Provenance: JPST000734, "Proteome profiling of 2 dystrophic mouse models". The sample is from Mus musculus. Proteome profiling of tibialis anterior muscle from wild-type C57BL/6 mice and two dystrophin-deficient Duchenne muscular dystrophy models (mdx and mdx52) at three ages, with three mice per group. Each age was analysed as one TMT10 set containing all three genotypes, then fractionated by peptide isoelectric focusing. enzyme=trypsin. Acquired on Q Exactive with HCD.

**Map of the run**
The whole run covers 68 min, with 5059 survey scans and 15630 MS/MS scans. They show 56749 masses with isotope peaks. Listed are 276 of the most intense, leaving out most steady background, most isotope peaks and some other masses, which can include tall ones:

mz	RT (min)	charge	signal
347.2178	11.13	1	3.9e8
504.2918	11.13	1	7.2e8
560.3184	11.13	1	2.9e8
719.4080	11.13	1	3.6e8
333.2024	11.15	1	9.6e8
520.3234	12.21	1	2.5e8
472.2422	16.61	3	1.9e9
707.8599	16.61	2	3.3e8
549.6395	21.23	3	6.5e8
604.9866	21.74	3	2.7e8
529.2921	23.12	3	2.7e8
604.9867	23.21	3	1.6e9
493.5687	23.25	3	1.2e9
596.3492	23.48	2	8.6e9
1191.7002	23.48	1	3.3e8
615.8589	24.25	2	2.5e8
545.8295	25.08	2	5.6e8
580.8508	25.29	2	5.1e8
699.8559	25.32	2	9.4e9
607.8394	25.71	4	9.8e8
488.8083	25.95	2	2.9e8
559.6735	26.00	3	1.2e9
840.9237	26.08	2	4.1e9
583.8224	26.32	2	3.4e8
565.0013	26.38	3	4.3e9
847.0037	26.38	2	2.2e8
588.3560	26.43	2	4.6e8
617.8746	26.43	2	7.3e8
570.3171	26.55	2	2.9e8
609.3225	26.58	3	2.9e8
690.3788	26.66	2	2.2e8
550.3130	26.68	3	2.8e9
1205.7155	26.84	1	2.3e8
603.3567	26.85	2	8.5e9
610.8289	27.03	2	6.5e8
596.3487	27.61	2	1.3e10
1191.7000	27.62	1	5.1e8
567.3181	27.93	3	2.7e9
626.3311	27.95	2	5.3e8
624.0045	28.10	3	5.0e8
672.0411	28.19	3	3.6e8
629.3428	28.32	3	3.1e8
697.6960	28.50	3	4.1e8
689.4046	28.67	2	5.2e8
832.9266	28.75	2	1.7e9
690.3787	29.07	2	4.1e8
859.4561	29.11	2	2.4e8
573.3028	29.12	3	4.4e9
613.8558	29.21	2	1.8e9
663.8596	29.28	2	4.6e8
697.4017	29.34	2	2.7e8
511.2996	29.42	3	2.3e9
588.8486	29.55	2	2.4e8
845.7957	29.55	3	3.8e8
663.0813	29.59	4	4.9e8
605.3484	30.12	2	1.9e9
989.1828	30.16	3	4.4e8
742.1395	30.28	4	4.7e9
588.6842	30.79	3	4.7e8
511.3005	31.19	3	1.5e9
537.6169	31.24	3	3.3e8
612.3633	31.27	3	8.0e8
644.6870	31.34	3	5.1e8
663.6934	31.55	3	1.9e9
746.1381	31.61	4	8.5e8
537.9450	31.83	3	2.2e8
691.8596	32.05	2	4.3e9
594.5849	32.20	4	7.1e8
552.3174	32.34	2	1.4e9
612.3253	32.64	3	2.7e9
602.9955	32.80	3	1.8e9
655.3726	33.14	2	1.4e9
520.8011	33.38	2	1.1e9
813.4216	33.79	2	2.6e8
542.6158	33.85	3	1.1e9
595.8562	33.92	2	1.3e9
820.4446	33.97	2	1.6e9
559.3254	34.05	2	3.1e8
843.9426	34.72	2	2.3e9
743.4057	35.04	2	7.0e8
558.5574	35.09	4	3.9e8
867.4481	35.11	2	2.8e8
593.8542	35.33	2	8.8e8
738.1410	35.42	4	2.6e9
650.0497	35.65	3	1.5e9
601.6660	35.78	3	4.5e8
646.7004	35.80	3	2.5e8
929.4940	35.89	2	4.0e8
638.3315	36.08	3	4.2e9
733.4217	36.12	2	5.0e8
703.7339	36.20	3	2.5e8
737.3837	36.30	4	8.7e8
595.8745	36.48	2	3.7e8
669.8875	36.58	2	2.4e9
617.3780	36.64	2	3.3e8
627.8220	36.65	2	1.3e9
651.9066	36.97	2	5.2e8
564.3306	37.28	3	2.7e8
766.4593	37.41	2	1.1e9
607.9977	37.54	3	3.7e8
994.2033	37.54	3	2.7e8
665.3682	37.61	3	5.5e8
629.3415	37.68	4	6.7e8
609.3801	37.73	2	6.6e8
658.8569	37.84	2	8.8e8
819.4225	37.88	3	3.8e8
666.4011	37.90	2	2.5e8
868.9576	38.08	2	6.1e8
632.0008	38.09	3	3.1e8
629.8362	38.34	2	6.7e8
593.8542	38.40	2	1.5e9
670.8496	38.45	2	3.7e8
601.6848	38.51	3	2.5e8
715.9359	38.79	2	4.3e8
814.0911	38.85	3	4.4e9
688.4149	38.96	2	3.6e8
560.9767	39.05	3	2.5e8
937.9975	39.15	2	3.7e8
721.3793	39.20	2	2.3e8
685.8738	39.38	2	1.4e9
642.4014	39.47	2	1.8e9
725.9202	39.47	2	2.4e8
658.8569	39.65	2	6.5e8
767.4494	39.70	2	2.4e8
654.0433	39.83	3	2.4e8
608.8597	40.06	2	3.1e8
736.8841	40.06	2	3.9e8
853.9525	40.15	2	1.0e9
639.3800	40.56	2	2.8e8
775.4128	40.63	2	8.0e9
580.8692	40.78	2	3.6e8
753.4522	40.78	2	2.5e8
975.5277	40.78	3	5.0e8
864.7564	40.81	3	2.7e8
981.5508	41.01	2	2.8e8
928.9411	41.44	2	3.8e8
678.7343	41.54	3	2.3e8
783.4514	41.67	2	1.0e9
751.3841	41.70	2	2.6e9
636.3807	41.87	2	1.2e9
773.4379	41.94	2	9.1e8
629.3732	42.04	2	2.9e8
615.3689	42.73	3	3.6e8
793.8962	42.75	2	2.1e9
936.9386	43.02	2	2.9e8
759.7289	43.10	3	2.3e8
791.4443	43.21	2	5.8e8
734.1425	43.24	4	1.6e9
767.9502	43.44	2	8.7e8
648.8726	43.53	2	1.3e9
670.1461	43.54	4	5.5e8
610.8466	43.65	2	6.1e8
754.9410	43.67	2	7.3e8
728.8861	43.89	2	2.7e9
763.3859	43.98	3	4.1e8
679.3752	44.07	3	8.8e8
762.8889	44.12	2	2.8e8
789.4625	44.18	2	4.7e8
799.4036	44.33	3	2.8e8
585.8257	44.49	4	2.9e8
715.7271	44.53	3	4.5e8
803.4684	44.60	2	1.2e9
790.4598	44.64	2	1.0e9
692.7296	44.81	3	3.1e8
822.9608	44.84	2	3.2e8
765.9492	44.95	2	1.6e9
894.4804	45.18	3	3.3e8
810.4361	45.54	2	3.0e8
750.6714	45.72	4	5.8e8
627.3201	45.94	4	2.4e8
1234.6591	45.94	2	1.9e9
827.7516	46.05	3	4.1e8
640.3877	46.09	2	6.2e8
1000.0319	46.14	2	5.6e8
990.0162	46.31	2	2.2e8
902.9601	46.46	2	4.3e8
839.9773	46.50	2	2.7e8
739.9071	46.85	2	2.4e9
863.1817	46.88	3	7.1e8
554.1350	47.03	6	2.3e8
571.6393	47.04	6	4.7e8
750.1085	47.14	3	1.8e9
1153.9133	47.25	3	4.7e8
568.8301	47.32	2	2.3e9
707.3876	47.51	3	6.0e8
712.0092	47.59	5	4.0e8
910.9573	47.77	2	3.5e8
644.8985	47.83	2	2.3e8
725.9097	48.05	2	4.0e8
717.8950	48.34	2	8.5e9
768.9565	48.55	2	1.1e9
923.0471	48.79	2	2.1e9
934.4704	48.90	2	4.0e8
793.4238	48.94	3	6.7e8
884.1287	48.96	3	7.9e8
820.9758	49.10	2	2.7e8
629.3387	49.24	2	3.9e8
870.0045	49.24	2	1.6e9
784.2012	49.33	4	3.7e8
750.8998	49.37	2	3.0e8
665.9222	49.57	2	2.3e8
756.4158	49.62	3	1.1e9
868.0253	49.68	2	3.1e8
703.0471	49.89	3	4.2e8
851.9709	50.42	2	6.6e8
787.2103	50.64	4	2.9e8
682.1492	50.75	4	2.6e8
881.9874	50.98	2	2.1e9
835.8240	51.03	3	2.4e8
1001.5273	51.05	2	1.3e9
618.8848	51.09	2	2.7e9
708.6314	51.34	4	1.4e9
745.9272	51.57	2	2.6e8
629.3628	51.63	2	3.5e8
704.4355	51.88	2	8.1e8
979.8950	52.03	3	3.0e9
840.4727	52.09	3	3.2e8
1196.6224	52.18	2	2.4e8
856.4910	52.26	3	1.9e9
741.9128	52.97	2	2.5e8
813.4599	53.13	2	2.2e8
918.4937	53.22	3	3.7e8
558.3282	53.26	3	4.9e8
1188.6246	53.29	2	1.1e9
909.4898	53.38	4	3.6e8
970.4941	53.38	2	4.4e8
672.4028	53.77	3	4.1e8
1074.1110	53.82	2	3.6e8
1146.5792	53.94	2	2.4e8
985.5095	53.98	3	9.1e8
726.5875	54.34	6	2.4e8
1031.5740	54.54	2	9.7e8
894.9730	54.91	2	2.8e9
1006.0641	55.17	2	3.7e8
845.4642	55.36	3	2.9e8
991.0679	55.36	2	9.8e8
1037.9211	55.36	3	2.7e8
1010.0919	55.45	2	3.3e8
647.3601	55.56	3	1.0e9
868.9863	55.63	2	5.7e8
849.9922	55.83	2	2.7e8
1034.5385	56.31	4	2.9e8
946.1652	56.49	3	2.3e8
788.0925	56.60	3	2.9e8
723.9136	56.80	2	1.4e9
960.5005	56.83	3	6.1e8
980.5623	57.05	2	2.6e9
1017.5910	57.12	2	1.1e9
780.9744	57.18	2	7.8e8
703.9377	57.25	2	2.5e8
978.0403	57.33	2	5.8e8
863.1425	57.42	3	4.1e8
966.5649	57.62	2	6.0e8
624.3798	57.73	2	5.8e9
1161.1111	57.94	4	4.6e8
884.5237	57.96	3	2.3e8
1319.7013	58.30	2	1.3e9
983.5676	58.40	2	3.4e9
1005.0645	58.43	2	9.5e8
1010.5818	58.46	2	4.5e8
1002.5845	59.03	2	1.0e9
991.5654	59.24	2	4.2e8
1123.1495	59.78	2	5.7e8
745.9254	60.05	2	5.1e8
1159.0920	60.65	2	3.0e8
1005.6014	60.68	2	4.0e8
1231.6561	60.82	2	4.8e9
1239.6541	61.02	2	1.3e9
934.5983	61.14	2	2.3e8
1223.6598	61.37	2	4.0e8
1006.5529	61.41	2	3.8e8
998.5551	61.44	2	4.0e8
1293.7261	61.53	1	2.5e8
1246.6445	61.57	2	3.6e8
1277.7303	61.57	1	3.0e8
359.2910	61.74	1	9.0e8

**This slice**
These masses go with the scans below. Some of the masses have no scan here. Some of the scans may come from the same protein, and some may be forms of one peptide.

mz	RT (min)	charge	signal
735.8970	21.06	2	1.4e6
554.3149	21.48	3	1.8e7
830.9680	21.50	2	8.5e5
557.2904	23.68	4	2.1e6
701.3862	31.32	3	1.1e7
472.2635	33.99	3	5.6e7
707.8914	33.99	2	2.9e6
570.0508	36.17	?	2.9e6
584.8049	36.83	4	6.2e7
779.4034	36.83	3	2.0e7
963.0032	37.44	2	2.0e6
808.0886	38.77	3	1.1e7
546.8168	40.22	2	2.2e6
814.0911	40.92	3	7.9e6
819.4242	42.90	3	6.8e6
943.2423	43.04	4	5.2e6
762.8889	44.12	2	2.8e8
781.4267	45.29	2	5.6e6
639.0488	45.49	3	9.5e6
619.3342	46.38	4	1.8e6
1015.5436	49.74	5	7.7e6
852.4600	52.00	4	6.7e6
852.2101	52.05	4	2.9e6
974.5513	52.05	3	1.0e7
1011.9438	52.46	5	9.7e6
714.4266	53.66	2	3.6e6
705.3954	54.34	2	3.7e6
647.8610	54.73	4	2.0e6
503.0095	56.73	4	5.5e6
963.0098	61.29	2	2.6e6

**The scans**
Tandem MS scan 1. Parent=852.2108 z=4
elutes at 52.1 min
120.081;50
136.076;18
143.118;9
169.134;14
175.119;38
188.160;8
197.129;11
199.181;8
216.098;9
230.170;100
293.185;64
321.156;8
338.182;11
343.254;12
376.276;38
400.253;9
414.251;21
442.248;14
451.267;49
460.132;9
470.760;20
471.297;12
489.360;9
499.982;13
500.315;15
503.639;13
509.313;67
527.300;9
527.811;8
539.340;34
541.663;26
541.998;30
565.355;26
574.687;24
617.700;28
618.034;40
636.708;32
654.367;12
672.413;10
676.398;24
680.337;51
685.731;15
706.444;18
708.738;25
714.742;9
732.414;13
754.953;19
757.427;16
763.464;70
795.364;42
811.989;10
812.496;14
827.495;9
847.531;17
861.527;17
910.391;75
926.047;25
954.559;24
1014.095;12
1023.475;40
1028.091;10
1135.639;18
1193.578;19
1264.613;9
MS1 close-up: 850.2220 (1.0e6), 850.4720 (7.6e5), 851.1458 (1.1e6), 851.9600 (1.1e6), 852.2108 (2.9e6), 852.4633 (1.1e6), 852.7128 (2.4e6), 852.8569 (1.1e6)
Peptide: [TMT6plex]-RQLAELNK[TMT6plex]NPVEGFSAGLIDDNDLYR, 99%
Protein: Ubiquitin-conjugating enzyme E2 G1 (Ube2g1, P62254)
Ion assignments: 120.081 immonium F, 136.076 immonium Y, 169.134 internal-PV-CO, 175.119 y1, 197.129 internal-PV, 216.098 internal-SAG, 230.170 cleaved tag, 321.156 y2-NH3, 338.182 y2, 414.251 b5^2, 451.267 y3, 460.132 internal-DDND, 471.297 b8^3, 509.313 b9^3, 527.811 b7^2, 541.663 b10^3, 541.998 b10^3 13C, 574.687 b11^3, 617.700 b12^3, 618.034 b12^3 13C, 636.708 b13^3, 680.337 y5, 685.731 b14^3, 706.444 b8^2, 714.742 b15^3, 754.953 b9-NH3^2, 757.427 b17^3, 763.464 b9^2, 795.364 y6, 811.989 b10^2, 812.496 b10^2 13C, 827.495 b5, 861.527 b11^2, 910.391 y7, 926.047 b12^2, 954.559 b13^2, 1023.475 y8, 1028.091 b14^2, 1135.639 b17^2, 1193.578 y10, 1264.613 y11

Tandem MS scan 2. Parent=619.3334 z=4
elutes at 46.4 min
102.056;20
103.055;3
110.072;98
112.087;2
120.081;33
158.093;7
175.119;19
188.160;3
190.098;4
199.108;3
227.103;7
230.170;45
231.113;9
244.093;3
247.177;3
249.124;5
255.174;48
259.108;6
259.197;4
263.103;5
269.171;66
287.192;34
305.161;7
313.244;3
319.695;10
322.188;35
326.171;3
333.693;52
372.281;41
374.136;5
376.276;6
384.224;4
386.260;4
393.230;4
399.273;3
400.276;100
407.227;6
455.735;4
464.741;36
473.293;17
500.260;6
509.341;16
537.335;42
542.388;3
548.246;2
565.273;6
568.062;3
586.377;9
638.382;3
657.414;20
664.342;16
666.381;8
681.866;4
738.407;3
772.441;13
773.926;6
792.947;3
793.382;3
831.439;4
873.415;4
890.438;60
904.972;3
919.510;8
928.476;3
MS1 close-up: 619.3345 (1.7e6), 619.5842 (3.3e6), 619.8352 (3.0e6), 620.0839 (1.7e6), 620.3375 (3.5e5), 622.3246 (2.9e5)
Peptide: [TMT6plex]-GLHEFDALK[TMT6plex]DPEVNEFR, 99%
Protein: Phosphatidylinositol 4,5-bisphosphate 3-kinase catalytic subunit beta isoform (Pik3cb, Q8BTI9)
Ion assignments: 102.056 immonium E, 110.072 immonium H, 112.087 immonium R-NH3, 120.081 immonium F, 158.093 y1-NH3, 175.119 y1, 199.108 internal-PE-CO, 227.103 internal-PE, 230.170 cleaved tag, 244.093 internal-NE, 259.197 a1, 263.103 internal-FD, 269.171 b3^2, 287.192 b1, 305.161 y2-NH3, 322.188 y2, 326.171 internal-PEV, 333.693 b4^2, 372.281 a2, 400.276 b2, 407.227 b5^2, 455.735 b6-H2O^2, 464.741 b6^2, 473.293 internal-K[TMT6plex]D, 500.260 b7^2, 509.341 a3, 537.335 b3, 542.388 internal-ALK[TMT6plex], 548.246 y4-NH3, 565.273 y4, 586.377 internal-LK[TMT6plex]D, 638.382 a4, 657.414 internal-DALK[TMT6plex], 664.342 y5, 666.381 b4, 681.866 y9^2, 738.407 y10^2, 773.926 y11^2, 792.947 b10^2, 793.382 y6, 831.439 y12^2, 873.415 y7-NH3, 890.438 y7, 904.972 y13^2, 928.476 b6

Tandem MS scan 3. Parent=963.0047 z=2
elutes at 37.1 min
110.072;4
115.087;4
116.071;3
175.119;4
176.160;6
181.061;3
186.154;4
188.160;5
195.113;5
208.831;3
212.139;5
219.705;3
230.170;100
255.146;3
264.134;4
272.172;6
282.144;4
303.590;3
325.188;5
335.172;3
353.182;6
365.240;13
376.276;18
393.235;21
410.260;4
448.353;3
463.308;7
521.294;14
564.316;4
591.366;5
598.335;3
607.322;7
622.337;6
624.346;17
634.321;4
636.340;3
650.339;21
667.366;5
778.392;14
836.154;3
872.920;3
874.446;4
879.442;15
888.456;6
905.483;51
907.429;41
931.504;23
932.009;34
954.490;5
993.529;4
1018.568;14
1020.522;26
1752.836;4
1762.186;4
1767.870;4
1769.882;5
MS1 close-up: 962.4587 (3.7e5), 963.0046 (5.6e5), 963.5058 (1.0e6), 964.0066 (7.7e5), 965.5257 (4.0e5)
Peptide: [TMT6plex]-YQEQELPPSPPSAPR, 99%
Protein: Ras-related protein R-Ras (Rras, P10833)
Ion assignments: 175.119 y1, 195.113 internal-PP, 230.170 cleaved tag, 255.146 y2-NH3, 264.134 internal-PPS-H2O, 272.172 y2, 282.144 internal-PPS, 353.182 internal-PPSA, 365.240 a1, 393.235 b1, 521.294 b2, 607.322 y6-NH3, 622.337 a3, 624.346 y6, 650.339 b3, 778.392 b4, 879.442 a5, 888.456 y9-NH3, 905.483 y9, 907.429 b5, 954.490 p-NH3^2, 1018.568 y10, 1020.522 b6

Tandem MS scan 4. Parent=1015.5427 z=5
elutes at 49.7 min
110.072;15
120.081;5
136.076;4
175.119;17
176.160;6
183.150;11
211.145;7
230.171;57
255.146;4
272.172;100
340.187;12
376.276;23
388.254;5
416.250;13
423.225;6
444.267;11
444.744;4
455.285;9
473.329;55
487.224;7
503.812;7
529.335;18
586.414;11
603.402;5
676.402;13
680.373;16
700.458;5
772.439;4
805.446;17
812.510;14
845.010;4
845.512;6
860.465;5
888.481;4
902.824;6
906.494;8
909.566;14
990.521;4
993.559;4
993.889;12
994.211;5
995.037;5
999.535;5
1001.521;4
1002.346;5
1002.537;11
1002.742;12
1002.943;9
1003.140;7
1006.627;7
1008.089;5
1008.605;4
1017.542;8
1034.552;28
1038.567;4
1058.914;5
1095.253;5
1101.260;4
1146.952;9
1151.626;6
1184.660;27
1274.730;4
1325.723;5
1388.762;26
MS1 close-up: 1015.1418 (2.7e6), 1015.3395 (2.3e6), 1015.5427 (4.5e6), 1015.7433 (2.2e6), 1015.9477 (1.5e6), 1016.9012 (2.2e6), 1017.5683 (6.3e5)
Peptide: [TMT6plex]-WLFETQPLEM[Oxidation]IHQQEQQK[TMT6plex]PEEEEGK[TMT6plex]GPGGPPPELPK[TMT6plex] picked at isotope +3, 70%; alternatively [TMT6plex]-WLFETQP[Oxidation]LEMIHQQEQQK[TMT6plex]PEEEEGK[TMT6plex]GPGGPPPELPK[TMT6plex] picked at isotope +3, 5%; alternatively anything else, 25%
The site of the modification is ambiguous.
Protein: Xin actin-binding repeat-containing protein 1 (Xirp1, O70373), if the peptide is right
Ion assignments under the best match: 110.072 immonium H, 120.081 immonium F, 230.171 cleaved tag, 340.187 internal-PLE, 376.276 y1, 388.254 a1, 416.250 b1, 455.285 y6^2, 473.329 y2, 487.224 internal-PLEM[Oxidation], 503.812 y7^2, 529.335 b2, 586.414 y3, 676.402 b3, 805.446 b4, 812.510 y5, 845.010 y13^2, 845.512 y13^2 13C, 888.481 b5-H2O, 906.494 b5, 909.566 y6, 1034.552 b6, 1038.567 y16^2, 1151.626 y18^2, 1274.730 y11

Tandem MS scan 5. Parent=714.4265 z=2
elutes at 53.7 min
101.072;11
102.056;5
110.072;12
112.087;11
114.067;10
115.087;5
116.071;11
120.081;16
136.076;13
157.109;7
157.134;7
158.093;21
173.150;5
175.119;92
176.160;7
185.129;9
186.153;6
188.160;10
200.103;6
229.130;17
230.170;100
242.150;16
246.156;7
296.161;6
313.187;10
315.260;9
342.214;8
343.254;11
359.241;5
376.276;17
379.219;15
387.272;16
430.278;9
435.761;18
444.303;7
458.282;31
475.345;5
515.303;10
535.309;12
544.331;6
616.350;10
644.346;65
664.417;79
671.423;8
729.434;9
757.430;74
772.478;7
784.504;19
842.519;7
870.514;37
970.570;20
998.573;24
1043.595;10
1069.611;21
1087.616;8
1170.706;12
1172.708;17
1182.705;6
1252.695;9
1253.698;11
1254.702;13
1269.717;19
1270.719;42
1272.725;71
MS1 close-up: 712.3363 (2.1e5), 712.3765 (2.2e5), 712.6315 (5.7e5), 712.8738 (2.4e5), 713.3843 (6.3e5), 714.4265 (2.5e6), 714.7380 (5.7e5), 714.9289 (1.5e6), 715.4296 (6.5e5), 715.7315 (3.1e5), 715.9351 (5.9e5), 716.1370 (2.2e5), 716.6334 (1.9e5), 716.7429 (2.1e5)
Peptide: [TMT6plex]-K[Succinyl]GELLQALAR, 90%
Protein: Tripartite motif-containing protein 54 (Trim54, Q9ERP3)
Ion assignments: 101.072 immonium Q, 102.056 immonium E, 112.087 immonium R-NH3, 157.109 y1-H2O, 157.134 internal-AL-CO, 158.093 y1-NH3, 175.119 y1, 185.129 internal-AL, 200.103 internal-QA, 229.130 y2-NH3, 230.170 cleaved tag, 242.150 internal-LQ, 246.156 y2, 313.187 internal-LQA, 342.214 y3-NH3, 359.241 y3, 430.278 y4, 435.761 b5^2, 458.282 b1, 515.303 b2, 535.309 b7^2, 616.350 a3, 644.346 b3, 671.423 y6, 729.434 a4, 757.430 b4, 784.504 y7, 842.519 a5, 870.514 b5, 970.570 y9, 998.573 b6, 1069.611 b7, 1182.705 b8

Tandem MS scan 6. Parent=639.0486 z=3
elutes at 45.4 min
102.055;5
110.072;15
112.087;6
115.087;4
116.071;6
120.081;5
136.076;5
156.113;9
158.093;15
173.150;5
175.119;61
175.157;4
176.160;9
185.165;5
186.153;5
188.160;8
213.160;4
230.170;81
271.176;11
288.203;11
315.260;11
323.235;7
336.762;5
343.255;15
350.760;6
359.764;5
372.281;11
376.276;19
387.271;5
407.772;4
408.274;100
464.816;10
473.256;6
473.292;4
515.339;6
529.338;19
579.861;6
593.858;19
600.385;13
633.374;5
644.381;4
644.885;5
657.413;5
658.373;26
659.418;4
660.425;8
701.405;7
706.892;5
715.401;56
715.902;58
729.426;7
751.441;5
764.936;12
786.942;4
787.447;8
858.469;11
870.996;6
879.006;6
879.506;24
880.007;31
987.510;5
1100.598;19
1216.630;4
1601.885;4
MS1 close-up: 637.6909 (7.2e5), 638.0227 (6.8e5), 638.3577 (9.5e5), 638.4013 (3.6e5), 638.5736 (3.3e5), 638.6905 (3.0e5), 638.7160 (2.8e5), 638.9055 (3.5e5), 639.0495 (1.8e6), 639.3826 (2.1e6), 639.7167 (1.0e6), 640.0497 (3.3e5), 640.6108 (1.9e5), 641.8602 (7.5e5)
Peptide: [TMT6plex]-LK[TMT6plex]DLEEENVVLR, 99%
Protein: Trafficking kinesin-binding protein 1 (Trak1, Q6PD31)
Ion assignments: 102.055 immonium E, 112.087 immonium R-NH3, 158.093 y1-NH3, 175.119 y1, 185.165 internal-VL-CO, 213.160 internal-VL, 230.170 cleaved tag, 271.176 y2-NH3, 288.203 y2, 315.260 a1, 343.255 b1, 350.760 b2^2, 387.271 y3, 408.274 b3^2, 464.816 b4^2, 473.292 internal-K[TMT6plex]D, 529.338 b5^2, 593.858 b6^2, 600.385 y5, 633.374 p-NH3^3, 706.892 b8-NH3^2, 715.401 b8^2, 715.902 b8^2 13C, 729.426 y6, 764.936 b9^2, 786.942 y11^2, 858.469 y7, 987.510 y8, 1100.598 y9

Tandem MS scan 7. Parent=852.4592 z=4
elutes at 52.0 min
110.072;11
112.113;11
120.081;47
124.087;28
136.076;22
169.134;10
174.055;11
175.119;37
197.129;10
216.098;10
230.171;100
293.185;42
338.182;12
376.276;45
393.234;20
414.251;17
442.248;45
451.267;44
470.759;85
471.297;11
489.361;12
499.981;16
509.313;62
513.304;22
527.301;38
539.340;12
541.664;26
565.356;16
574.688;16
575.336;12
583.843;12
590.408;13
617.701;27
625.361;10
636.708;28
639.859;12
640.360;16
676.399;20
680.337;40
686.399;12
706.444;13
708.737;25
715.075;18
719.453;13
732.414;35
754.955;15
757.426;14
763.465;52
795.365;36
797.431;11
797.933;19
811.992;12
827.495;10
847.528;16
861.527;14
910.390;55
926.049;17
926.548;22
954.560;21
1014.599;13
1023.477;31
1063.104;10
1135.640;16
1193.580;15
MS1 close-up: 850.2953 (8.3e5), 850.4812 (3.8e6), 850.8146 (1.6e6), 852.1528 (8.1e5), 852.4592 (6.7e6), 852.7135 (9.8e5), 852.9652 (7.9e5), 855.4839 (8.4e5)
Peptide: [TMT6plex]-RQLAELNK[TMT6plex]NPVEGFSAGLIDDNDLYR picked at isotope +1, 98%
Protein: Ubiquitin-conjugating enzyme E2 G1 (Ube2g1, P62254)
Ion assignments: 120.081 immonium F, 136.076 immonium Y, 169.134 internal-PV-CO, 175.119 y1, 197.129 internal-PV, 216.098 internal-SAG, 230.171 cleaved tag, 338.182 y2, 414.251 b5^2, 451.267 y3, 471.297 b8^3, 509.313 b9^3, 541.664 b10^3, 574.688 b11^3, 617.701 b12^3, 636.708 b13^3, 680.337 y5, 706.444 b8^2, 754.955 b9-NH3^2, 757.426 b17^3, 763.465 b9^2, 795.365 y6, 811.992 b10^2, 827.495 b5, 861.527 b11^2, 910.390 y7, 926.049 b12^2, 926.548 b12^2 13C, 954.560 b13^2, 1023.477 y8, 1063.104 b15-NH3^2, 1135.640 b17^2, 1193.580 y10

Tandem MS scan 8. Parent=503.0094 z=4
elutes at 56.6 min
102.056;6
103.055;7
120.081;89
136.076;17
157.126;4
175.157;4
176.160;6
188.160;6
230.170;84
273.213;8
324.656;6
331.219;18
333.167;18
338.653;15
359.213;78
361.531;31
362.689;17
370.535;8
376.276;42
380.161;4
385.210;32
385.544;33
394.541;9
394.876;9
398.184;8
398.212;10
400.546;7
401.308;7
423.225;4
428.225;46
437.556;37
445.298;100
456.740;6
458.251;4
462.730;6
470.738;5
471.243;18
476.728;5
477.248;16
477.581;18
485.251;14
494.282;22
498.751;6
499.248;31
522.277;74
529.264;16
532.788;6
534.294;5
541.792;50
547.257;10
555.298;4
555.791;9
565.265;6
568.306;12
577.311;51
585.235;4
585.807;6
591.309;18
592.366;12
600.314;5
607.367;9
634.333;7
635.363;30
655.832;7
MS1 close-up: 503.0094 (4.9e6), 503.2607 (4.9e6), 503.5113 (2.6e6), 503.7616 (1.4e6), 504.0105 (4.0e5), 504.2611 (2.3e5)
Peptide: unassigned

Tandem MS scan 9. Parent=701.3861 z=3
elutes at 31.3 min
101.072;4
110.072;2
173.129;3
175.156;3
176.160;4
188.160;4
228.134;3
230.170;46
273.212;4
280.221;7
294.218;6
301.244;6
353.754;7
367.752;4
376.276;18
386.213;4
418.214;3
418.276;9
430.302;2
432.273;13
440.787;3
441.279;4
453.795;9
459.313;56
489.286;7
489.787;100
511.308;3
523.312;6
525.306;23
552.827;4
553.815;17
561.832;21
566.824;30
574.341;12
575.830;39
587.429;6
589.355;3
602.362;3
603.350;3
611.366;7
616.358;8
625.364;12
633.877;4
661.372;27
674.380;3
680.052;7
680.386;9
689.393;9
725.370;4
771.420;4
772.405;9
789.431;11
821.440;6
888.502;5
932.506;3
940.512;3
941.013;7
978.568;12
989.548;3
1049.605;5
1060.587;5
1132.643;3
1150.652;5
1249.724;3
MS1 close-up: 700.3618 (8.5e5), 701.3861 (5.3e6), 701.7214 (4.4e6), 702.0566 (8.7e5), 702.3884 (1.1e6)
Peptide: [TMT6plex]-K[TMT6plex]FEDATVQSDM[Oxidation]K[TMT6plex], 99%
Protein: Heat shock-related 70 kDa protein 2 (Hspa2, P17156)
Ion assignments: 101.072 immonium Q, 228.134 internal-VQ, 230.170 cleaved tag, 294.218 b1^2, 367.752 b2^2, 376.276 y1, 418.214 y5-H2O^2, 432.273 b3^2, 459.313 y2-CH4SO, 489.787 b4^2, 523.312 y2, 525.306 b5^2, 566.824 b6-H2O^2, 574.341 y3-CH4SO, 575.830 b6^2, 587.429 b1, 616.358 b7-H2O^2, 625.364 b7^2, 661.372 y4-CH4SO, 680.052 p-CH4SO^3, 680.386 b8-H2O^2, 689.393 b8^2, 725.370 y4, 789.431 y5-CH4SO, 888.502 y6-CH4SO, 978.568 b4, 989.548 y7-CH4SO, 1049.605 b5, 1060.587 y8-CH4SO, 1132.643 b6-H2O, 1150.652 b6, 1249.724 b7

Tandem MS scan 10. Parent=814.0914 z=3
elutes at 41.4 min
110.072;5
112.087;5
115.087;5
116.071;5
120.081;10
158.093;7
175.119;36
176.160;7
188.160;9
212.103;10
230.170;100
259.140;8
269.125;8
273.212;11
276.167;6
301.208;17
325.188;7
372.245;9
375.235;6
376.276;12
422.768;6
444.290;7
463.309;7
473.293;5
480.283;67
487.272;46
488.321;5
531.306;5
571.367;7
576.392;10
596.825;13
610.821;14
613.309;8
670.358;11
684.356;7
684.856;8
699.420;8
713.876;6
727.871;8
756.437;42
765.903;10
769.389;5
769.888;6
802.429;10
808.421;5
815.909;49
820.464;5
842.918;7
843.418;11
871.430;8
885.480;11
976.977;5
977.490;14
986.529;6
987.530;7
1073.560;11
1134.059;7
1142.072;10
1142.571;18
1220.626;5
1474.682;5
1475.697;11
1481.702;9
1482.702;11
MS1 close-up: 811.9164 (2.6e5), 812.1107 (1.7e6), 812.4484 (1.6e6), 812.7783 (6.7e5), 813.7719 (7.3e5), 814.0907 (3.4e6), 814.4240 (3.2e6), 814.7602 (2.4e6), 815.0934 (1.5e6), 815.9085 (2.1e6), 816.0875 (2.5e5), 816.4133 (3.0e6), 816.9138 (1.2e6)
Peptide: [TMT6plex]-AADK[TMT6plex]DTC[Carbamidomethyl]FSTEGPNLVTR, 99%
Protein: Albumin (Alb, P07724)
Ion assignments: 112.087 immonium R-NH3, 120.081 immonium F, 158.093 y1-NH3, 175.119 y1, 212.103 internal-PN, 230.170 cleaved tag, 259.140 y2-NH3, 269.125 internal-GPN, 273.212 a1, 276.167 y2, 301.208 b1, 325.188 internal-PNL, 372.245 b2, 375.235 y3, 422.768 b4^2, 473.293 internal-DK[TMT6plex], 480.283 b5^2, 487.272 b3, 488.321 y4, 610.821 b7^2, 684.356 b8^2, 684.856 b8^2 13C, 699.420 y6, 727.871 b9^2, 756.437 y7, 769.389 b10-H2O^2, 769.888 b10-NH3^2, 808.421 p-NH3^3, 842.918 b11^2, 843.418 b11^2 13C, 871.430 b12^2, 885.480 y8, 976.977 b14^2, 986.529 y9, 987.530 y9 13C, 1073.560 y10, 1220.626 b7, 1481.702 y13, 1482.702 y13 13C

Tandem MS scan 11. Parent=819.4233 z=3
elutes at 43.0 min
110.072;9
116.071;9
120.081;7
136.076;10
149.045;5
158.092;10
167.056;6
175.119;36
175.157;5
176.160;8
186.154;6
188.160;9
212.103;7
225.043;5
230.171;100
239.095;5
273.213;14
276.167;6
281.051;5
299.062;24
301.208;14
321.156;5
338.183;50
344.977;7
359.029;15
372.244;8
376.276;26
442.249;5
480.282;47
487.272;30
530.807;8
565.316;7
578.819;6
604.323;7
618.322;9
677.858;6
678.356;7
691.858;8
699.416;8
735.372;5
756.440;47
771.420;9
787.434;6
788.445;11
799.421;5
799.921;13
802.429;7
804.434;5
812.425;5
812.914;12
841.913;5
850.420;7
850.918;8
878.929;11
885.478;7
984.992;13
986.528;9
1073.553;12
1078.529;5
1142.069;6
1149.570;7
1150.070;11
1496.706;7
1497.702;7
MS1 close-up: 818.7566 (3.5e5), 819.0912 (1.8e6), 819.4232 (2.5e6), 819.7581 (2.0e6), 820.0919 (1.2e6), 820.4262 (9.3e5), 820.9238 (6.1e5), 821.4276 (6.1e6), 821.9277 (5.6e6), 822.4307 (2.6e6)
Peptide: no reliable match

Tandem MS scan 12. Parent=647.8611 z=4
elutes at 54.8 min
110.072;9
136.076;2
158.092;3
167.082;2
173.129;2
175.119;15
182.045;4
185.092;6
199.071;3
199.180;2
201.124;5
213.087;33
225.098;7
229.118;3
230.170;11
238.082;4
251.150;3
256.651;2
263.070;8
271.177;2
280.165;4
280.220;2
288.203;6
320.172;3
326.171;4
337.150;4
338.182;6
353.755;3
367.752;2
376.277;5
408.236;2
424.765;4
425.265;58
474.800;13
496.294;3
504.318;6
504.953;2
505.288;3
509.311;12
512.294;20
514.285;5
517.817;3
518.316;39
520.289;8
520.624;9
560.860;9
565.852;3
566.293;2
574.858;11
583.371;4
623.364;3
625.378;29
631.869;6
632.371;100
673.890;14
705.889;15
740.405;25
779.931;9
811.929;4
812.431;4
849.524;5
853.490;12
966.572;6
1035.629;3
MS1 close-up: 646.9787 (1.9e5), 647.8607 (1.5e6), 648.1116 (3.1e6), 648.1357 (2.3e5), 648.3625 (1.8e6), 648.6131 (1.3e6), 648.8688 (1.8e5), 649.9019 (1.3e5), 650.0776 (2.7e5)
Peptide: [TMT6plex]-K[TMT6plex]FDVSIDM[Oxidation]PDLLDISHLR, 99%
Protein: Ubiquitin carboxyl-terminal hydrolase 13 (Usp13, Q5BKP2)
Ion assignments: 110.072 immonium H, 158.092 y1-NH3, 173.129 internal-SI-CO, 175.119 y1, 185.092 internal-PD-CO, 201.124 internal-SI, 213.087 internal-PD, 225.098 internal-SH, 229.118 internal-ID, 230.170 cleaved tag, 251.150 internal-HL, 256.651 y4^2, 263.070 internal-DM[Oxidation], 271.177 y2-NH3, 288.203 y2, 320.172 internal-ISH-H2O, 326.171 internal-PDL, 338.182 internal-ISH, 367.752 b2^2, 408.236 y3-NH3, 425.265 y3, 474.800 b4^2, 509.311 b5-H2O^2, 512.294 y4, 518.316 b5^2, 565.852 b6-H2O^2, 574.858 b6^2, 623.364 b7-H2O^2, 625.378 y5, 632.371 b7^2, 705.889 b8^2, 740.405 y6, 811.929 b10^2, 812.431 b10^2 13C, 849.524 b3, 853.490 y7, 966.572 y8, 1035.629 b5

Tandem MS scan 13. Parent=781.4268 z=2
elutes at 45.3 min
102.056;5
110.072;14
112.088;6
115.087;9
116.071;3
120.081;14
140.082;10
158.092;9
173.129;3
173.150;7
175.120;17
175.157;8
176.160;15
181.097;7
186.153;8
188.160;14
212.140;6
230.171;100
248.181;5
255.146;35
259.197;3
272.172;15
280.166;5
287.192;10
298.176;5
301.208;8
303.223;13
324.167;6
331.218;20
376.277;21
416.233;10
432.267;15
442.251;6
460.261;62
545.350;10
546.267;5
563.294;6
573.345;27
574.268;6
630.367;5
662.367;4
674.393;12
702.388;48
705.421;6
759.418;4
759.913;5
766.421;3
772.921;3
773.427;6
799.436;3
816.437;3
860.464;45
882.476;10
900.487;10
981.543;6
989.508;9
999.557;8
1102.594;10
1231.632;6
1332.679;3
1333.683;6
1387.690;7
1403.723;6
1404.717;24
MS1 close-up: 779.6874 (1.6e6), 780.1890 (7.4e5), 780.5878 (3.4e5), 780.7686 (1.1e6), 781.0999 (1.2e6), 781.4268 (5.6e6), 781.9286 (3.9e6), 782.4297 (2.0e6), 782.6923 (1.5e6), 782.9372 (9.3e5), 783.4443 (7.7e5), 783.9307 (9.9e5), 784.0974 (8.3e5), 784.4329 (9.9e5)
Peptide: [TMT6plex]-TEIEPTVFGSPR, 99%
Protein: Protein phosphatase 1 regulatory subunit 3C (Ppp1r3c, Q7TMB3)
Ion assignments: 102.056 immonium E, 112.088 immonium R-NH3, 120.081 immonium F, 158.092 y1-NH3, 175.120 y1, 230.171 cleaved tag, 255.146 y2-NH3, 272.172 y2, 280.166 internal-PTV-H2O, 298.176 internal-PTV, 303.223 a1, 331.218 b1, 432.267 a2, 442.251 b2-H2O, 460.261 b2, 545.350 a3, 546.267 y5-NH3, 563.294 y5, 573.345 b3, 662.367 y6, 674.393 a4, 702.388 b4, 799.436 b5, 860.464 y8, 882.476 b6-H2O, 900.487 b6, 981.543 b7-H2O, 989.508 y9, 999.557 b7, 1102.594 y10, 1231.632 y11

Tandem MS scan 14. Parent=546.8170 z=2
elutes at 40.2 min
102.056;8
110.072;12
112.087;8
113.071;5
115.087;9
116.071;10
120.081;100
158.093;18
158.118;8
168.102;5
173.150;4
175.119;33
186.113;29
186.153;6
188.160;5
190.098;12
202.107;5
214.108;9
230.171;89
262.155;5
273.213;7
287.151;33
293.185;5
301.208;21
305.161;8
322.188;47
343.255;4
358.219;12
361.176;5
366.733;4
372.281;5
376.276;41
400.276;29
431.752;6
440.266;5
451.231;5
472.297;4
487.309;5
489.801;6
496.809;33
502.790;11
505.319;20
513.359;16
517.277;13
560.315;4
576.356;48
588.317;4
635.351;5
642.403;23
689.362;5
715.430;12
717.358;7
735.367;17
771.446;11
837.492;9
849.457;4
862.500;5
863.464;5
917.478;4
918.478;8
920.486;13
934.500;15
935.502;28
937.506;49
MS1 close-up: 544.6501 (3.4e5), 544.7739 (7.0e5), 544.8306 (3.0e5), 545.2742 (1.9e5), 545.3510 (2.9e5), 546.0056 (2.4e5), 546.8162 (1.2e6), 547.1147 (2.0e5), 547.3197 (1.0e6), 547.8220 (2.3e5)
Peptide: [TMT6plex]-AVIEEFR, 99%
Protein: Signal transducer and transcription activator 6 (Stat6, P52633)
Ion assignments: 102.056 immonium E, 112.087 immonium R-NH3, 120.081 immonium F, 158.093 y1-NH3, 175.119 y1, 230.171 cleaved tag, 273.213 a1, 301.208 b1, 305.161 y2-NH3, 322.188 y2, 372.281 a2, 400.276 b2, 451.231 y3, 513.359 b3, 642.403 b4, 771.446 b5

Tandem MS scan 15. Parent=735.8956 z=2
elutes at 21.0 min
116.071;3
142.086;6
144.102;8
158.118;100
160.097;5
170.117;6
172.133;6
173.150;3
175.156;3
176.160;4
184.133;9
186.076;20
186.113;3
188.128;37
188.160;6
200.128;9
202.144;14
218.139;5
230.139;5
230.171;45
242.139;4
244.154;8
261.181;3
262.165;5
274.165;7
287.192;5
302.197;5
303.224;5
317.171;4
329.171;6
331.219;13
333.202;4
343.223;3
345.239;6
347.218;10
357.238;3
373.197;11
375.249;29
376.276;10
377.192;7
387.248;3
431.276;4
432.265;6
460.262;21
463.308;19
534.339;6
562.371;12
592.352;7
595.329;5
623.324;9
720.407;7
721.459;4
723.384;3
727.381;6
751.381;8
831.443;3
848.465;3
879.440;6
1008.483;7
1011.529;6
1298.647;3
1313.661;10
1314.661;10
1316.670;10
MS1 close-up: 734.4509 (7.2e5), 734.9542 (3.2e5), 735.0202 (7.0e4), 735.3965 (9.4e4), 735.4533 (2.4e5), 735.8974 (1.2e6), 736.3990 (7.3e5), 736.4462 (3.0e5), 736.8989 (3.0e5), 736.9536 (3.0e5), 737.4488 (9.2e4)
Peptide: [TMT6plex]-TEYQQESK[TMT6plex], 99%
Protein: Protein FAM76A (Fam76a, Q922G2)
Ion assignments: 230.171 cleaved tag, 303.224 a1, 331.219 b1, 376.276 y1, 432.265 a2, 460.262 b2, 463.308 y2, 592.352 y3, 595.329 a3, 623.324 b3, 720.407 y4, 723.384 a4, 727.381 p-NH3^2, 751.381 b4, 831.443 y5-NH3, 848.465 y5, 879.440 b5, 1008.483 b6, 1011.529 y6

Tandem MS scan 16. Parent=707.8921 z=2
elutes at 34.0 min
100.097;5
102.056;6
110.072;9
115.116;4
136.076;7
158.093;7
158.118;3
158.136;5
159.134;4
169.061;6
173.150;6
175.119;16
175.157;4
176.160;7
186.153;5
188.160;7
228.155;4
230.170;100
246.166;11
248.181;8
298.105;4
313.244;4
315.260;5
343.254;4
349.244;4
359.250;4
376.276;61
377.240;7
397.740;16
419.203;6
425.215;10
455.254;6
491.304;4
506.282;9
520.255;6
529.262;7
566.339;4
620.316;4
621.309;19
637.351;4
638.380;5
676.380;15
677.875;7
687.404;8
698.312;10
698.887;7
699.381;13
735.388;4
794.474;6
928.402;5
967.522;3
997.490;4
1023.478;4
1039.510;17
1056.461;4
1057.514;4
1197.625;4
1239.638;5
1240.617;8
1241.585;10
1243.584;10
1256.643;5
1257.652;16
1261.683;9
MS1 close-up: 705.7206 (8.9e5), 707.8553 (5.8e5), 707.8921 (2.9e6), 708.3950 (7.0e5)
Peptide: [TMT6plex]-FEDRFDK[TMT6plex], 95%
Protein: Transmembrane 9 superfamily member 3 (Tm9sf3, Q9ET30)
Ion assignments: 102.056 immonium E, 230.170 cleaved tag, 349.244 a1, 359.250 y1-NH3, 376.276 y1, 377.240 b1, 397.740 y4^2, 419.203 internal-DRF, 455.254 y5^2, 491.304 y2, 506.282 b2, 520.255 b6^2, 621.309 b3, 698.887 p-H2O^2, 699.381 p-NH3^2, 794.474 y4, 1039.510 b6

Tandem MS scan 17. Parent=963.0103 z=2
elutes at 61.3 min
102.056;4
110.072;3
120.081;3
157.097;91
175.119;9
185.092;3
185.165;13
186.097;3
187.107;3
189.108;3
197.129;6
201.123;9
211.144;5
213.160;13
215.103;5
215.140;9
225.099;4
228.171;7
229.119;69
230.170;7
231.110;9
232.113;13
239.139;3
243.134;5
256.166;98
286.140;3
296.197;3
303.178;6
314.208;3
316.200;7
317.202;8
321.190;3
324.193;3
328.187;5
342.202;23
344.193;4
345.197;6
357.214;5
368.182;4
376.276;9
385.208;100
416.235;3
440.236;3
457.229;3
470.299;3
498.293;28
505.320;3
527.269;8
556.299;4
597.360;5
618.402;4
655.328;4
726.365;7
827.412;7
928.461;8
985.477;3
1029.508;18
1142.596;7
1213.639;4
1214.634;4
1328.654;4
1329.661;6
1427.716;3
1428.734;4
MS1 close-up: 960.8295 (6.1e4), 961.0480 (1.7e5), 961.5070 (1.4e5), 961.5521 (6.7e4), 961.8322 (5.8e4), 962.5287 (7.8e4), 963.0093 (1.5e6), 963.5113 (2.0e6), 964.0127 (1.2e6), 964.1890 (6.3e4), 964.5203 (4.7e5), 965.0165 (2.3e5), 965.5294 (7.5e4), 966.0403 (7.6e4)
Peptide: not identified

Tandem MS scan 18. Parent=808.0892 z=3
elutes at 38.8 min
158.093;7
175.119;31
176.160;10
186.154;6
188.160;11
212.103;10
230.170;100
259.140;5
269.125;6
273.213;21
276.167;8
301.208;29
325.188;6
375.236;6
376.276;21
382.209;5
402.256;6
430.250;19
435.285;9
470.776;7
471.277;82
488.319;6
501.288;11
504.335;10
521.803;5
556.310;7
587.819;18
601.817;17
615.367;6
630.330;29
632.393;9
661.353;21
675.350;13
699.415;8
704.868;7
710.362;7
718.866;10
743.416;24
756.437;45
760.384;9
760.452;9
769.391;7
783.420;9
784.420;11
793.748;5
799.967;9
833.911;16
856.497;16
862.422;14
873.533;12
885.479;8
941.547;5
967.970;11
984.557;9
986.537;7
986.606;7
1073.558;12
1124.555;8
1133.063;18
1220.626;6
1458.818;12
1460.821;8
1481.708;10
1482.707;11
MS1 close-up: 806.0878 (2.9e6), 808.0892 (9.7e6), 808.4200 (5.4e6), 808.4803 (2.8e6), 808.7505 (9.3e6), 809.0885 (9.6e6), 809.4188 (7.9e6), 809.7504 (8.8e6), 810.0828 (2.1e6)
Peptide: [TMT6plex]-AAD[Dehydrated]K[TMT6plex]DTC[Carbamidomethyl]FSTEGPNLVTR, 45%; alternatively [TMT6plex]-AADK[TMT6plex]D[Dehydrated]TC[Carbamidomethyl]FSTEGPNLVTR, 45%
The site of the modification is ambiguous.
Protein: Albumin (Alb, P07724)
Ion assignments under the best match: 158.093 y1-NH3, 175.119 y1, 212.103 internal-PN, 230.170 cleaved tag, 259.140 y2-NH3, 269.125 internal-GPN, 273.213 a1, 276.167 y2, 301.208 b1, 325.188 internal-PNL, 375.236 y3, 382.209 internal-GPNL, 471.277 b5^2, 488.319 y4, 521.803 b6^2, 601.817 b7^2, 675.350 b8^2, 699.415 y6, 718.866 b9^2, 756.437 y7, 760.384 b10-H2O^2, 769.391 b10^2, 833.911 b11^2, 862.422 b12^2, 885.479 y8, 941.547 b5, 967.970 b14^2, 986.537 y9, 1073.558 y10, 1220.626 y11, 1481.708 y13, 1482.707 y13 13C

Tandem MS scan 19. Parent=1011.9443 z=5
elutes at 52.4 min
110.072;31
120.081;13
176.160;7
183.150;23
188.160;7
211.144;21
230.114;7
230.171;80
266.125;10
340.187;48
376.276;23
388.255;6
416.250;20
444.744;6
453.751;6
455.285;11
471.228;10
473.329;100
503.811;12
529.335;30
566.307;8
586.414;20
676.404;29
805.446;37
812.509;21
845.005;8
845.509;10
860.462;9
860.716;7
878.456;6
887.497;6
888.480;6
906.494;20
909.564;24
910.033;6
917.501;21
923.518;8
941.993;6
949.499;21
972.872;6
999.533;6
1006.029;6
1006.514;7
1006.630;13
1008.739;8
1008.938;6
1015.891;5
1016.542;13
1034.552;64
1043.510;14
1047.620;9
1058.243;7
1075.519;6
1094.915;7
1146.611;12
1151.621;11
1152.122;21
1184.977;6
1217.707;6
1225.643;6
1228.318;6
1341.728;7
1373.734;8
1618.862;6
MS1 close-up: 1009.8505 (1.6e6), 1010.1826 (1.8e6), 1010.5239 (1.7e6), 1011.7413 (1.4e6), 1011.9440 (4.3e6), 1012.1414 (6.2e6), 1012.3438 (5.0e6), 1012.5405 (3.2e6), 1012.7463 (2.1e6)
Peptide: [TMT6plex]-WLFETQPLEMIHQQEQQK[TMT6plex]PEEEEGK[TMT6plex]GPGGPPPELPK[TMT6plex] picked at isotope +1, 95%
Protein: Xin actin-binding repeat-containing protein 1 (Xirp1, O70373)
Ion assignments: 110.072 immonium H, 120.081 immonium F, 183.150 internal-PL-CO, 211.144 internal-PL, 230.114 internal-TQ, 230.171 cleaved tag, 266.125 internal-HQ, 340.187 internal-PLE, 376.276 y1, 388.255 a1, 416.250 b1, 455.285 y6^2, 471.228 internal-PLEM, 473.329 y2, 503.811 y7^2, 529.335 b2, 586.414 y3, 676.404 b3, 805.446 b4, 812.509 y5, 845.005 y13^2, 845.509 y13^2 13C, 888.480 b5-H2O, 906.494 b5, 909.564 y6, 941.993 b13^2, 1006.029 b14^2, 1016.542 b6-H2O, 1034.552 b6, 1058.243 y23^3, 1146.611 y25^3, 1151.621 y18^2, 1152.122 y18^2 13C, 1217.707 y10, 1373.734 b9

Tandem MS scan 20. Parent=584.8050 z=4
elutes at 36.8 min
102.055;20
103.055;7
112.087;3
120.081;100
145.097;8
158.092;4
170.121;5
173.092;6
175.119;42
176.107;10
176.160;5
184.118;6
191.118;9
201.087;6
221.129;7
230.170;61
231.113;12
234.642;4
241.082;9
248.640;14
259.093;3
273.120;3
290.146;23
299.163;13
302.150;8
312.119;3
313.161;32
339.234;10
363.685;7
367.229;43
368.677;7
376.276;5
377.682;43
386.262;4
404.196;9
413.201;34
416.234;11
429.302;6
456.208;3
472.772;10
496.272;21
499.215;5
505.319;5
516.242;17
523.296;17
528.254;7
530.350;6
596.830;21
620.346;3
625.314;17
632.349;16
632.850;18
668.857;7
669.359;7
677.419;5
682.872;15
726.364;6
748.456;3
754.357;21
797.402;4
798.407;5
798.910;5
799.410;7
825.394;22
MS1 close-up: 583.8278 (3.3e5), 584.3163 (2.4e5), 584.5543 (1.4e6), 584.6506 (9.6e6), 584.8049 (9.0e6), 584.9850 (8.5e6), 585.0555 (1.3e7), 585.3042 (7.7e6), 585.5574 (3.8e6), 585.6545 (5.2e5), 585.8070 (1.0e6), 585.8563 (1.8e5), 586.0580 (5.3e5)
Peptide: [TMT6plex]-HEEEAFTAFTAK[TMT6plex]PEDR, 99%
Protein: Small ribosomal subunit protein mS34 (Mrps34, Q9JIK9)
Ion assignments: 102.055 immonium E, 112.087 immonium R-NH3, 120.081 immonium F, 145.097 internal-TA-CO, 158.092 y1-NH3, 173.092 internal-TA, 175.119 y1, 184.118 b1^2, 201.087 internal-EA, 230.170 cleaved tag, 241.082 internal-EE-H2O, 248.640 b2^2, 259.093 internal-EE, 273.120 y2-NH3, 290.146 y2, 313.161 b3^2, 339.234 a1, 367.229 b1, 368.677 b4-H2O^2, 377.682 b4^2, 404.196 b5-H2O^2, 413.201 b5^2, 429.302 internal-AK[TMT6plex], 472.772 y6^2, 496.272 b2, 499.215 y4-NH3, 516.242 y4, 523.296 y7^2, 528.254 b7-H2O^2, 530.350 internal-TAK[TMT6plex], 596.830 y8^2, 625.314 b3, 632.349 y9^2, 632.850 y9^2 13C, 677.419 internal-FTAK[TMT6plex], 682.872 y10^2, 726.364 a4, 754.357 b4, 797.402 a5, 825.394 b5

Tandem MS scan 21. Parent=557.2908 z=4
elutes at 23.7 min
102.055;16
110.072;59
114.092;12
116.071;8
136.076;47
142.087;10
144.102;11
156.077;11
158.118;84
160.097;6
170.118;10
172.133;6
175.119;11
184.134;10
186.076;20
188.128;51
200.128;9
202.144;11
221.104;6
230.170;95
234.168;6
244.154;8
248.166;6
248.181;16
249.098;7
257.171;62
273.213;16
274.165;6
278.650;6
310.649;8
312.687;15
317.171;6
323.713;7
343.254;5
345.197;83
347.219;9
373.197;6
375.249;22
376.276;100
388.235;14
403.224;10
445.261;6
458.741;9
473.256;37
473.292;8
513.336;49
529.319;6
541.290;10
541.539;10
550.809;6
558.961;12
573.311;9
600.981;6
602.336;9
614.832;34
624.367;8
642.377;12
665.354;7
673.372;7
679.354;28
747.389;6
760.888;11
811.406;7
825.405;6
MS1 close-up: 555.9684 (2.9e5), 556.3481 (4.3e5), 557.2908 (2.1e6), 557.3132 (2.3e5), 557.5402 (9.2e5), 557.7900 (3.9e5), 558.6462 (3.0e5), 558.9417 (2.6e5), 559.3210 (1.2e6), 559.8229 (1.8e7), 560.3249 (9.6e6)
Peptide: [TMT6plex]-N[Deamidated]QM[Oxidation]AEK[TMT6plex]DEYEHK[TMT6plex], 98%
Protein: Heat shock-related 70 kDa protein 2 (Hspa2, P17156)
Ion assignments: 102.055 immonium E, 110.072 immonium H, 136.076 immonium Y, 230.170 cleaved tag, 257.171 y2^2, 312.687 y3-H2O^2, 345.197 b1, 376.276 y1, 403.224 y4^2, 445.261 a2, 458.741 y5-H2O^2, 473.256 b2, 473.292 internal-K[TMT6plex]D, 513.336 y2, 541.290 p-CH4SO^4, 541.539 p-CH4SO^4 13C, 602.336 internal-EK[TMT6plex]D, 624.367 y3-H2O, 642.377 y3, 673.372 internal-AEK[TMT6plex]D

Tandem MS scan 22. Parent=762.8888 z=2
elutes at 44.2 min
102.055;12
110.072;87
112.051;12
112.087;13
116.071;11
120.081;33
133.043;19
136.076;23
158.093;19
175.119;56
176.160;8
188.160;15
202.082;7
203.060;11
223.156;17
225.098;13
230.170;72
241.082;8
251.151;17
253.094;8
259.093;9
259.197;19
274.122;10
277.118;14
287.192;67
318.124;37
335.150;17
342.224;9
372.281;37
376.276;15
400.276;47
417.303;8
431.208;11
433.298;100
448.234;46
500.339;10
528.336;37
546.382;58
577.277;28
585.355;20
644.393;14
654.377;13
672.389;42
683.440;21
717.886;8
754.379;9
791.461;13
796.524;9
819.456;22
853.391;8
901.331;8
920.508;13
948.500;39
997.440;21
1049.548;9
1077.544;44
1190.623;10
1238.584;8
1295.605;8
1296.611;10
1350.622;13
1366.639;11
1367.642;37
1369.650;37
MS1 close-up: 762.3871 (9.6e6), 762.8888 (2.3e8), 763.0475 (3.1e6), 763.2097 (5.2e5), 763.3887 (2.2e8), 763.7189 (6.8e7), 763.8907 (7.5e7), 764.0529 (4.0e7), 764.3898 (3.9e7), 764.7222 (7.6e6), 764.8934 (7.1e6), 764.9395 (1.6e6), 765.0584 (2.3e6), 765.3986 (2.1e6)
Peptide: [TMT6plex]-GLQGSFEELC[Carbamidomethyl]R, 99%
Protein: Long-chain-fatty-acid--CoA ligase 1 (Acsl1, P41216)
Ion assignments: 102.055 immonium E, 112.087 immonium R-NH3, 120.081 immonium F, 133.043 immonium C(cam), 158.093 y1-NH3, 175.119 y1, 230.170 cleaved tag, 241.082 internal-EE-H2O, 259.093 internal-EE, 259.197 a1, 274.122 internal-LC[Carbamidomethyl], 277.118 internal-FE, 287.192 b1, 318.124 y2-NH3, 335.150 y2, 372.281 a2, 400.276 b2, 431.208 y3-NH3, 448.234 y3, 500.339 a3, 528.336 b3, 577.277 y4, 585.355 b4, 644.393 a5, 654.377 b5-H2O, 672.389 b5, 754.379 p-NH3^2, 791.461 a6, 819.456 b6, 853.391 y6, 920.508 a7, 948.500 b7, 997.440 y8, 1049.548 a8, 1077.544 b8, 1190.623 b9, 1238.584 y10

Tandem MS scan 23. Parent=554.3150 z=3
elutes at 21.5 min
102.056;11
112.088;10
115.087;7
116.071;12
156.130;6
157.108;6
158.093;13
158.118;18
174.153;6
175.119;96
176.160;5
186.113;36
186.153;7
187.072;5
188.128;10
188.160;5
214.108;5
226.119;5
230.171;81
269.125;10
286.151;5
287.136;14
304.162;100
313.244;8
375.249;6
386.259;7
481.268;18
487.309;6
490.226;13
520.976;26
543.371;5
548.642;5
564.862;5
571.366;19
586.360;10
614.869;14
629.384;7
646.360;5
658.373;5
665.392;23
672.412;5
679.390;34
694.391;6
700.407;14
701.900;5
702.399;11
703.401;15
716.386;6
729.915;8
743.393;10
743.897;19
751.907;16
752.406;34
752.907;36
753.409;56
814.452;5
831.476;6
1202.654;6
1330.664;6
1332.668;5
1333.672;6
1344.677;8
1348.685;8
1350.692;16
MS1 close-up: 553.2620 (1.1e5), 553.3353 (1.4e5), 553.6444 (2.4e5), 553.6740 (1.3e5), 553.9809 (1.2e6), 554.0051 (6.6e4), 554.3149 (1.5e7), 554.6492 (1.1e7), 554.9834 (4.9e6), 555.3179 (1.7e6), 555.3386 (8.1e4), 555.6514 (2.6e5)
Peptide: [TMT6plex]-IK[Succinyl]ENK[TMT6plex]GEER, 90%
Protein: Hexokinase-2 (Hk2, O08528)
Ion assignments: 102.056 immonium E, 112.088 immonium R-NH3, 157.108 y1-H2O, 158.093 y1-NH3, 175.119 y1, 230.171 cleaved tag, 286.151 y2-H2O, 287.136 y2-NH3, 304.162 y2, 481.268 y6^2, 490.226 y4, 543.371 a2, 548.642 p-NH3^3, 571.366 b2, 586.360 b5^2, 614.869 b6^2, 658.373 internal-ENK[TMT6plex]G, 672.412 a3, 679.390 b7^2, 700.407 b3, 814.452 b4

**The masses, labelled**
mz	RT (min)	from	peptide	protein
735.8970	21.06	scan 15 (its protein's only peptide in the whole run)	[TMT6plex]-TEYQQESK[TMT6plex]	Fam76a (rests on one peptide)
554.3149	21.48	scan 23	[TMT6plex]-IK[Succinyl]ENK[TMT6plex]GEER	Hk2
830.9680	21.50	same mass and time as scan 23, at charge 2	[TMT6plex]-IK[Succinyl]ENK[TMT6plex]GEER	Hk2
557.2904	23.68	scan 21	[TMT6plex]-N[Deamidated]QM[Oxidation]AEK[TMT6plex]DEYEHK[TMT6plex]	Hspa2
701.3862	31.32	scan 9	[TMT6plex]-K[TMT6plex]FEDATVQSDM[Oxidation]K[TMT6plex]	Hspa2
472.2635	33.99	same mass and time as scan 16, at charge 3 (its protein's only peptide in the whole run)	[TMT6plex]-FEDRFDK[TMT6plex]	Tm9sf3 (rests on one peptide)
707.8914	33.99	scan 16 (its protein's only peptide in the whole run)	[TMT6plex]-FEDRFDK[TMT6plex]	Tm9sf3 (rests on one peptide)
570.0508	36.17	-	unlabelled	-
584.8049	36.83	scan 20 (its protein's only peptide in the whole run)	[TMT6plex]-HEEEAFTAFTAK[TMT6plex]PEDR	Mrps34 (rests on one peptide)
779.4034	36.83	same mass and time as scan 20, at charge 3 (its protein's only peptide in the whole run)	[TMT6plex]-HEEEAFTAFTAK[TMT6plex]PEDR	Mrps34 (rests on one peptide)
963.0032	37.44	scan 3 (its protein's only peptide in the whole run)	[TMT6plex]-YQEQELPPSPPSAPR	Rras (rests on one peptide)
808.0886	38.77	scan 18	[TMT6plex]-AAD[Dehydrated]K[TMT6plex]DTC[Carbamidomethyl]FSTEGPNLVTR (site uncertain)	Alb
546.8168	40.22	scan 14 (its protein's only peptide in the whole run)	[TMT6plex]-AVIEEFR	Stat6 (rests on one peptide)
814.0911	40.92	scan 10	[TMT6plex]-AADK[TMT6plex]DTC[Carbamidomethyl]FSTEGPNLVTR	Alb
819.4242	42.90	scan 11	unlabelled	-
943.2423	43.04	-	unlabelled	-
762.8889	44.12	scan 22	[TMT6plex]-GLQGSFEELC[Carbamidomethyl]R	Acsl1
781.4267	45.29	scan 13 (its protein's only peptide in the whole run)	[TMT6plex]-TEIEPTVFGSPR	Ppp1r3c (rests on one peptide)
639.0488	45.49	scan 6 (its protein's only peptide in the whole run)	[TMT6plex]-LK[TMT6plex]DLEEENVVLR	Trak1 (rests on one peptide)
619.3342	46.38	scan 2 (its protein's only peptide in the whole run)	[TMT6plex]-GLHEFDALK[TMT6plex]DPEVNEFR	Pik3cb (rests on one peptide)
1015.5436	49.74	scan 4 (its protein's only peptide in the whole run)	[TMT6plex]-WLFETQPLEM[Oxidation]IHQQEQQK[TMT6plex]PEEEEGK[TMT6plex]GPGGPPPELPK[TMT6plex] picked at isotope +3 (uncertain)	Xirp1, if the peptide is right (rests on one peptide)
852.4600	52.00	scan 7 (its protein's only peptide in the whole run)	[TMT6plex]-RQLAELNK[TMT6plex]NPVEGFSAGLIDDNDLYR picked at isotope +1	Ube2g1 (rests on one peptide)
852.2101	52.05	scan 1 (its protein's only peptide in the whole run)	[TMT6plex]-RQLAELNK[TMT6plex]NPVEGFSAGLIDDNDLYR	Ube2g1 (rests on one peptide)
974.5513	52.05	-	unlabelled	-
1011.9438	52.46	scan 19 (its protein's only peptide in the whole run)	[TMT6plex]-WLFETQPLEMIHQQEQQK[TMT6plex]PEEEEGK[TMT6plex]GPGGPPPELPK[TMT6plex] picked at isotope +1	Xirp1 (rests on one peptide)
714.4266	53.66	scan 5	[TMT6plex]-K[Succinyl]GELLQALAR	Trim54
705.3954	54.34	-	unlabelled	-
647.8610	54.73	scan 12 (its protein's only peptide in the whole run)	[TMT6plex]-K[TMT6plex]FDVSIDM[Oxidation]PDLLDISHLR	Usp13 (rests on one peptide)
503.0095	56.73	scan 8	unlabelled	-
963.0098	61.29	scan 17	unlabelled	-

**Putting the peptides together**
- Scans 9 and 21: 2 peptides of Heat shock-related 70 kDa protein 2 (Hspa2, P17156). These scans cover residues 78-89 and 587-598 of its 633 residues.